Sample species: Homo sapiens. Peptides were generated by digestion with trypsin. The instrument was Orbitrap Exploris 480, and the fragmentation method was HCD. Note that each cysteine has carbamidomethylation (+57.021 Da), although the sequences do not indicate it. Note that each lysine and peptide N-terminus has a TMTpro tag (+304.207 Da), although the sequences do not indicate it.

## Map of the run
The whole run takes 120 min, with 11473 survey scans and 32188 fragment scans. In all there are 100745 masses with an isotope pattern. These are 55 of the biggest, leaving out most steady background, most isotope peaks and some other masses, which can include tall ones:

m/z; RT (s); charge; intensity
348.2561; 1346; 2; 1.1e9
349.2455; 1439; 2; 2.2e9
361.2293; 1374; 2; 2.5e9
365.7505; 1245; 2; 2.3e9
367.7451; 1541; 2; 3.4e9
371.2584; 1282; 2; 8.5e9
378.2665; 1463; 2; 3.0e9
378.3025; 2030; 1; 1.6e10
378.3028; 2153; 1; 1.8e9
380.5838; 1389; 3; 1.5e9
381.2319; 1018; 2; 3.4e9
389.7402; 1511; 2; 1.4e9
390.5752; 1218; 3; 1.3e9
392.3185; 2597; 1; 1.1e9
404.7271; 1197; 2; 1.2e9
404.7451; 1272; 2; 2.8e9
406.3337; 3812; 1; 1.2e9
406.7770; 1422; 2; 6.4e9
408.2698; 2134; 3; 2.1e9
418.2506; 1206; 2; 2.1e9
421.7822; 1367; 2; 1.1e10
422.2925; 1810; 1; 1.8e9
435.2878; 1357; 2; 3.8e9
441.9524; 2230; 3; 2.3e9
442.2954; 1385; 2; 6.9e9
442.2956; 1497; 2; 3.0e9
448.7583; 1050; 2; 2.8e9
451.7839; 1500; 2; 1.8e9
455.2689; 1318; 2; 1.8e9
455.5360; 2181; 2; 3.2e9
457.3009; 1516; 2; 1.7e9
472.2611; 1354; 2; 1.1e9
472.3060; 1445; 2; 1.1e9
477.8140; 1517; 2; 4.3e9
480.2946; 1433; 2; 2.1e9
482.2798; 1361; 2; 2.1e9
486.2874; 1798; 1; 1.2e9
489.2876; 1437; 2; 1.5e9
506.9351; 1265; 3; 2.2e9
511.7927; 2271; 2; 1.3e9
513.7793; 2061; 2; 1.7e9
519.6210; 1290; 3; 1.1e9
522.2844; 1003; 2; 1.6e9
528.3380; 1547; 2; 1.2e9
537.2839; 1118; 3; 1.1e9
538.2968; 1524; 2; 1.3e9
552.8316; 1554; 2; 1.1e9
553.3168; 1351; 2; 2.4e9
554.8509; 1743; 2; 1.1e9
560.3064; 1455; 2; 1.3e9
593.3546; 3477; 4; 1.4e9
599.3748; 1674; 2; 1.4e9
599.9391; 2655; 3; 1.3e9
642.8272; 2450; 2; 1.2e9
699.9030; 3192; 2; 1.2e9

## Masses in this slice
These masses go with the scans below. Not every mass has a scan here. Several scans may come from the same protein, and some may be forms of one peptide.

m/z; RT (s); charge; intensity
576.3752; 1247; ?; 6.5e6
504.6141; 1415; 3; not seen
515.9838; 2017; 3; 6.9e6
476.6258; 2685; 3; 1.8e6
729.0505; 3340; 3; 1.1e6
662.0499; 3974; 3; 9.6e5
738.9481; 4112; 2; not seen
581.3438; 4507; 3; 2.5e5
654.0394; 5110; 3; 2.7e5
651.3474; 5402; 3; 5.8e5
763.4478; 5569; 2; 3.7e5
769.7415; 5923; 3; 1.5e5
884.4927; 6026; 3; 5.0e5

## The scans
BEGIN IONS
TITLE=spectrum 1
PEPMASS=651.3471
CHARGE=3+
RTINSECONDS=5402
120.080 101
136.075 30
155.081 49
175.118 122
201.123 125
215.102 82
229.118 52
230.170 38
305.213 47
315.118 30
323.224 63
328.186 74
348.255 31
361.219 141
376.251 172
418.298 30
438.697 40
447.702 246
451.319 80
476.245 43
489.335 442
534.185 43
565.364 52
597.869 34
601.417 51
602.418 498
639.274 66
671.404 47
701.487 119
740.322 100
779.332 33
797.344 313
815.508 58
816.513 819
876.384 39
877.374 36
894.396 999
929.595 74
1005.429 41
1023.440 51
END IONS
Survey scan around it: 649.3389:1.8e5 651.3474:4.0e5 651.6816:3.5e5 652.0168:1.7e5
Top hit: AILVDLEPGTM(diox)DSVR (90%)
Fragment assignments: 175.118 = y1 +R, 361.219 = y3 +SV, 476.245 = y4 +D, 639.274 = y5 +M(diox), 740.322 = y6 +T, 797.344 = y7 +G, 894.396 = y8 +P, 447.702 = y8^2+, 1023.440 = y9 +E, 376.251 = b1 +A, 489.335 = b2 +I, 602.418 = b3 +L, 701.487 = b4 +V, 816.513 = b5 +D, 929.595 = b6 +L, 779.332 = y7-H2O, 876.384 = y8-H2O, 877.374 = y8-NH3, 438.697 = y8-H2O^2+, 1005.429 = y9-H2O, 348.255 = a1, 155.081 = internal PG, 201.123 = internal DL-CO, 215.102 = internal VD, 229.118 = internal DL, 328.186 = internal LVD, 534.185 = internal PGTM(diox)D, 305.213 = intact tag

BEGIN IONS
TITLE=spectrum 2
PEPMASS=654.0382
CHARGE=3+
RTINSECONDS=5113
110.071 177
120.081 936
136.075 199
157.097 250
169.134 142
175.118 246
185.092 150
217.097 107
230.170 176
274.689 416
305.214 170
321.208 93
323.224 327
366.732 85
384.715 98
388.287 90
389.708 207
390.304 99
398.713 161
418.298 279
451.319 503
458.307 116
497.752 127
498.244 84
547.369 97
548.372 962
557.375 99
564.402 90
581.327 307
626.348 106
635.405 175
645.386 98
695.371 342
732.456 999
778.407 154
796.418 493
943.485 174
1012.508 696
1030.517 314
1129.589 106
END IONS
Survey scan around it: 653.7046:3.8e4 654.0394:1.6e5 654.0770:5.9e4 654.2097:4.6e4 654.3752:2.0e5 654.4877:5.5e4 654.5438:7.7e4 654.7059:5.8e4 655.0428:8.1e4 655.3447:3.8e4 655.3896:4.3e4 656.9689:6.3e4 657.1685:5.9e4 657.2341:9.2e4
Top hit: IM(diox)NTFSVVPSPK (90%)
Fragment assignments: 451.319 = y1 +K, 548.372 = y2 +P, 274.689 = y2^2+, 635.405 = y3 +S, 732.456 = y4 +P, 366.732 = y4^2+, 418.298 = b1 +I, 581.327 = b2 +M(diox), 695.371 = b3 +N, 796.418 = b4 +T, 943.485 = b5 +F, 1030.517 = b6 +S, 1129.589 = b7 +V, 778.407 = b4-H2O, 1012.508 = b6-H2O, 390.304 = a1, 157.097 = internal PS-CO, 185.092 = internal PS, 120.081 = immonium F, 305.214 = intact tag

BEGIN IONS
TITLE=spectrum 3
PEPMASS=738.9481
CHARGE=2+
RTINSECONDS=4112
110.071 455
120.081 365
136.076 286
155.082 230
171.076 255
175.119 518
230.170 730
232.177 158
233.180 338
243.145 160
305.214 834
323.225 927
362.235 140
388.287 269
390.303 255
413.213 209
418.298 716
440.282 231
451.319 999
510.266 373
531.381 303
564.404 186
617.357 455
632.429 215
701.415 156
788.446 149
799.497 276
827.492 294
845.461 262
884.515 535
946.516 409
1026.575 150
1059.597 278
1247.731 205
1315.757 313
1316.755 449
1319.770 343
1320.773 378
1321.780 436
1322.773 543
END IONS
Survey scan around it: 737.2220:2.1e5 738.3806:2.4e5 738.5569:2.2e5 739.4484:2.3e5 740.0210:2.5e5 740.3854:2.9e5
Top hit: LLTGSSYK (99%)
Fragment assignments: 451.319 = y1 +K, 701.415 = y3 +SY, 788.446 = y4 +S, 845.461 = y5 +G, 946.516 = y6 +T, 1059.597 = y7 +L, 418.298 = b1 +L, 531.381 = b2 +L, 632.429 = b3 +T, 1026.575 = b7, 390.303 = a1, 136.076 = immonium Y, 305.214 = intact tag

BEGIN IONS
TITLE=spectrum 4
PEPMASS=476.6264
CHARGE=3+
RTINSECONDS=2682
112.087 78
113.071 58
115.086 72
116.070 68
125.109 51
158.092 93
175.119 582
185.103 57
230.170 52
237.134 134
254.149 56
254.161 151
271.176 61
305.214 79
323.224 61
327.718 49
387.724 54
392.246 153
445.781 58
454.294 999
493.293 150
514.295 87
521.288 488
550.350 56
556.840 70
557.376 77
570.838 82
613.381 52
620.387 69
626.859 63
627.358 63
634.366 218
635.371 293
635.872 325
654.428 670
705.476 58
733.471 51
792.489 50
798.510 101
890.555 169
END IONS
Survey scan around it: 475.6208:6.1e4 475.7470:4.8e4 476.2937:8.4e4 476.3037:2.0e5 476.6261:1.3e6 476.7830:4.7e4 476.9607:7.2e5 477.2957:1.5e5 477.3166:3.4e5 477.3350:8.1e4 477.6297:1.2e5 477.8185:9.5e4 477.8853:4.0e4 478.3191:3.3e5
Top hit: SEPRPGVLLR (99%)
Fragment assignments: 175.119 = y1 +R, 557.376 = y5, 654.428 = y6 +P, 327.718 = y6^2+, 454.294 = y8^2+ +PR, 392.246 = b1 +S, 521.288 = b2 +E, 387.724 = b4^2+ +PR, 514.295 = b7^2+ +PGV, 570.838 = b8^2+ +L, 158.092 = y1-NH3, 271.176 = y2-NH3, 890.555 = y8-NH3, 445.781 = y8-NH3^2+, 493.293 = a2, 254.149 = internal PGV, 254.161 = internal PR, 620.387 = internal PRPGVL, 112.087 = immonium R-NH3, 305.214 = intact tag

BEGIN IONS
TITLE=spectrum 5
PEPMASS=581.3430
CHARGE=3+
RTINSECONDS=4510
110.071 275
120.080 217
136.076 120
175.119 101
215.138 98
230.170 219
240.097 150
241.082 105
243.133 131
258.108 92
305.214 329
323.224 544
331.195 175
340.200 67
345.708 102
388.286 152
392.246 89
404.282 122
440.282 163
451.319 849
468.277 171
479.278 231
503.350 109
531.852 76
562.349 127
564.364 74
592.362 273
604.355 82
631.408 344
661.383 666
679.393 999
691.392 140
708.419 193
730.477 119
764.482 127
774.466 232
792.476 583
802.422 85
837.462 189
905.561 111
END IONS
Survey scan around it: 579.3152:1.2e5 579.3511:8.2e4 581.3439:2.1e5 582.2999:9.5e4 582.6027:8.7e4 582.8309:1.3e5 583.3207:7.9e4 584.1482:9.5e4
Top hit: SSISILEQEK (99%)
Fragment assignments: 451.319 = y1 +K, 708.419 = y3 +QE, 837.462 = y4 +E, 392.246 = b1 +S, 479.278 = b2 +S, 592.362 = b3 +I, 679.393 = b4 +S, 792.476 = b5 +I, 905.561 = b6 +L, 562.349 = y2-H2O, 691.392 = y3-NH3, 345.708 = y3-H2O^2+, 661.383 = b4-H2O, 774.466 = b5-H2O, 564.364 = a3, 764.482 = a5, 215.138 = internal LE-CO, 240.097 = internal EQ-H2O, 243.133 = internal LE, 258.108 = internal EQ, 305.214 = intact tag

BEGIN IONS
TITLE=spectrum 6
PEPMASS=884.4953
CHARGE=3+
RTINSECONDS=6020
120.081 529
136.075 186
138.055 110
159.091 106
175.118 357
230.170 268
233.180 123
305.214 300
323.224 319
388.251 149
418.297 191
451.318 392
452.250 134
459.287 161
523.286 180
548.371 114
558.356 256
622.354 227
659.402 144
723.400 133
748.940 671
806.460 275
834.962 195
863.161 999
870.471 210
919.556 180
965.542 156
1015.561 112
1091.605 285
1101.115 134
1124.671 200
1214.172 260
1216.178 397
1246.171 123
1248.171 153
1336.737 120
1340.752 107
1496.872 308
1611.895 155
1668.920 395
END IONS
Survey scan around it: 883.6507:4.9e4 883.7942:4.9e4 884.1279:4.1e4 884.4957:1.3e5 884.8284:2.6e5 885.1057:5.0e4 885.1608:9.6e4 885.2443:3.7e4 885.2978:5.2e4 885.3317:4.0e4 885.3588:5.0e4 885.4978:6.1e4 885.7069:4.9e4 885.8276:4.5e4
Top hit: M(ox)AVTFIGN(deam)STAIQELFKR (99%)
Fragment assignments: 175.118 = y1 +R, 1124.671 = y6, 1496.872 = y10, 748.940 = y10^2+, 1611.895 = y11 +N(deam), 806.460 = y11^2+, 1668.920 = y12 +G, 834.962 = y12^2+, 1015.561 = y15^2+ +TFI, 452.250 = b1 +M(ox), 523.286 = b2 +A, 622.354 = b3 +V, 723.400 = b4 +T, 870.471 = b5 +F, 1091.605 = y17-H2O^2+, 459.287 = b2-CH4SO, 558.356 = b3-CH4SO, 659.402 = b4-CH4SO, 919.556 = b6-CH4SO, 965.542 = b6-H2O, 863.161 = precursor-CH4SO^3+, 120.081 = immonium F, 305.214 = intact tag

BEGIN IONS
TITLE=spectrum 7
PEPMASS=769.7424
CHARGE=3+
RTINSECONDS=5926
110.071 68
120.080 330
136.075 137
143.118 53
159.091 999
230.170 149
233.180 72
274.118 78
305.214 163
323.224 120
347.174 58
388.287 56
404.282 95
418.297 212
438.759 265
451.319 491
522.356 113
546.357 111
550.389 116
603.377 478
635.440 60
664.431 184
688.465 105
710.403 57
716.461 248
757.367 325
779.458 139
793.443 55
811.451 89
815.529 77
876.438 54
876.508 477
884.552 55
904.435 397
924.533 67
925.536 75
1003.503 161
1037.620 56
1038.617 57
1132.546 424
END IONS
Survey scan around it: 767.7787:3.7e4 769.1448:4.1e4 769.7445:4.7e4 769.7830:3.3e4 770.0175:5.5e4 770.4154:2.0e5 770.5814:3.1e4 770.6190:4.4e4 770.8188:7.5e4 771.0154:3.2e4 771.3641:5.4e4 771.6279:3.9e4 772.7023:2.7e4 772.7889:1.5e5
Top hit: N(deam)SSYFVEWIPN(deam)NVK (90%)
Fragment assignments: 451.319 = y1 +K, 550.389 = y2 +V, 664.431 = y3 +N, 779.458 = y4 +N(deam), 876.508 = y5 +P, 438.759 = y5^2+, 757.367 = b4, 904.435 = b5 +F, 1003.503 = b6 +V, 1132.546 = b7 +E, 876.438 = a5, 120.080 = immonium F, 136.075 = immonium Y, 159.091 = immonium W, 305.214 = intact tag

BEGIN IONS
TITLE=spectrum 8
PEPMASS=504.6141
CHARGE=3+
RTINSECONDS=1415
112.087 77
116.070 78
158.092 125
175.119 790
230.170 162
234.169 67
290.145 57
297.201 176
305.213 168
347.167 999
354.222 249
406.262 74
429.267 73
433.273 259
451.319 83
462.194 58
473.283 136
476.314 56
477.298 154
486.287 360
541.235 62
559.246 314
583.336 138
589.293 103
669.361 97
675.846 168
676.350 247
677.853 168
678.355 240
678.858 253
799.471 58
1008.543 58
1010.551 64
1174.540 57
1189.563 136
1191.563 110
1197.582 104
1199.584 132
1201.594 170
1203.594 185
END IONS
Top hit: SKEPDGDR (99%)
Fragment assignments: 175.119 = y1 +R, 290.145 = y2 +D, 347.167 = y3 +G, 462.194 = y4 +D, 559.246 = y5 +P, 477.298 = b3^2+ +SKE, 583.336 = b5^2+ +PD, 669.361 = b7^2+ +GD, 158.092 = y1-NH3, 541.235 = y5-H2O, 112.087 = immonium R-NH3, 305.213 = intact tag

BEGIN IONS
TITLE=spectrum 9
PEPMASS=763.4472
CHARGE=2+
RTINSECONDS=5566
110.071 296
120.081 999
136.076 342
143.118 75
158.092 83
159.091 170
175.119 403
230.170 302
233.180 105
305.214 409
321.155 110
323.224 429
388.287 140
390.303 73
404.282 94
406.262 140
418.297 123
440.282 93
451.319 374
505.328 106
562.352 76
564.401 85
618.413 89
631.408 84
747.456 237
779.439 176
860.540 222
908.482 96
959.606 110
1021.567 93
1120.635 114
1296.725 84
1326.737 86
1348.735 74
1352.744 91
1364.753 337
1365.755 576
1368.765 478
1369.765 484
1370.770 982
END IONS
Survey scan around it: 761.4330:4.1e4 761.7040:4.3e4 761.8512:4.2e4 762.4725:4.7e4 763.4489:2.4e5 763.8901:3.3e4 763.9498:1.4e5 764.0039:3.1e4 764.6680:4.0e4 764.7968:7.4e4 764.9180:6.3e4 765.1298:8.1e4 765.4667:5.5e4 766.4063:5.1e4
Top hit: TVLELVTQYR (99%)
Fragment assignments: 175.119 = y1 +R, 779.439 = y6, 908.482 = y7 +E, 1021.567 = y8 +L, 1120.635 = y9 +V, 406.262 = b1 +T, 505.328 = b2 +V, 618.413 = b3 +L, 747.456 = b4 +E, 860.540 = b5 +L, 959.606 = b6 +V, 158.092 = y1-NH3, 321.155 = y2-NH3, 136.076 = immonium Y, 305.214 = intact tag

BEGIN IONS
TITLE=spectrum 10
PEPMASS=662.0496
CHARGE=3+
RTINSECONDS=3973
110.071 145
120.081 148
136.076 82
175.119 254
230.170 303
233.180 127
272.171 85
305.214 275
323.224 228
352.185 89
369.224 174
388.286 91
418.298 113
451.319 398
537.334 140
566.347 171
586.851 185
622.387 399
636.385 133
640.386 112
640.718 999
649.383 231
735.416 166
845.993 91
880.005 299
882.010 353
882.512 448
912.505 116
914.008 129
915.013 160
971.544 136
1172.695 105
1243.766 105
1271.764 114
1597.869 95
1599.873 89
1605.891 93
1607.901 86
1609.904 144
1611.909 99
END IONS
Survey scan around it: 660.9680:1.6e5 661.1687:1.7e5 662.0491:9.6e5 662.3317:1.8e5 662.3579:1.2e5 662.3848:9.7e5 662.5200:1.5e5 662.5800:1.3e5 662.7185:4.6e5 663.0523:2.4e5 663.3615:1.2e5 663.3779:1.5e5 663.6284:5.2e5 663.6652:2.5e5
Top hit: LIRDEGLAVM(ox)DK (90%)
Fragment assignments: 451.319 = y1 +K, 566.347 = y2 +D, 418.298 = b1 +L, 1172.695 = b8, 586.851 = b8^2+, 1271.764 = b9 +V, 636.385 = b9^2+, 649.383 = y3-CH4SO, 971.544 = b6-NH3, 1243.766 = a9, 640.718 = precursor-CH4SO^3+, 305.214 = intact tag

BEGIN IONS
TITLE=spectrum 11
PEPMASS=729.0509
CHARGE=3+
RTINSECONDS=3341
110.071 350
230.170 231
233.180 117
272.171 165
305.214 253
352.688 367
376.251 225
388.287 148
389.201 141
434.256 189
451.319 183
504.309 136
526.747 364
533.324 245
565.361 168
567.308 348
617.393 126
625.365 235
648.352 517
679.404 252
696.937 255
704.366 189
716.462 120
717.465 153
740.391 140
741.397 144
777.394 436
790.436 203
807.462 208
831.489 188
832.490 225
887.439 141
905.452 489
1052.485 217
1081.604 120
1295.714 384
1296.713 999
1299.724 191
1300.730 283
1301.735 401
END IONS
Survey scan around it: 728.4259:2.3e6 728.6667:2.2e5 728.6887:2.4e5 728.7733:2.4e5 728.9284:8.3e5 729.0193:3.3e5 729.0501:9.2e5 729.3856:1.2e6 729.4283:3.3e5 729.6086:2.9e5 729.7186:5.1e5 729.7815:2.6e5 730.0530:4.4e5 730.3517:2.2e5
Top hit: EVDEQM(ox)LNVQNKN (99%)
Fragment assignments: 565.361 = y2 +KN, 679.404 = y3 +N, 807.462 = y4 +Q, 434.256 = b1 +E, 533.324 = b2 +V, 648.352 = b3 +D, 777.394 = b4 +E, 905.452 = b5 +Q, 1052.485 = b6 +M(ox), 790.436 = y4-NH3, 887.439 = b5-H2O, 305.214 = intact tag

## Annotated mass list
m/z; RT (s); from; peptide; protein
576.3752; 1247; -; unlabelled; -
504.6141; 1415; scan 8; SKEPDGDR; CNRIP1
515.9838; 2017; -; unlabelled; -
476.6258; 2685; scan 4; SEPRPGVLLR; F7
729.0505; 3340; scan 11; EVDEQM(ox)LNVQNKN; TUBB (or a close relative)
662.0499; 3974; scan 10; LIRDEGLAVM(ox)DK; ASPH
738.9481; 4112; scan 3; LLTGSSYK; CNRIP1
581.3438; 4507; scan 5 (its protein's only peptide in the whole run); SSISILEQEK; IDUA (rests on one peptide)
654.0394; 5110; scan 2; IM(diox)NTFSVVPSPK; TUBB (or a close relative)
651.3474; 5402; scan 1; AILVDLEPGTM(diox)DSVR; TUBB (or a close relative)
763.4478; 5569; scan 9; TVLELVTQYR; OAS3
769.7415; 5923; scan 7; N(deam)SSYFVEWIPN(deam)NVK; TUBB (or a close relative)
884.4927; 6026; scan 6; M(ox)AVTFIGN(deam)STAIQELFKR; TUBB

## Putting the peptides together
- Scans 1, 2, 6, 7 and 11: 5 peptides of Tubulin beta chain (TUBB, P07437). These scans cover residues 63-77, 163-174, 325-350 and 363-380 of its 444 residues. 4 of the peptides could also come from a close relative.
- Scans 3 and 8: 2 peptides of CB1 cannabinoid receptor-interacting protein 1 (CNRIP1, Q96F85). These scans cover residues 40-47 and 75-82 of its 164 residues.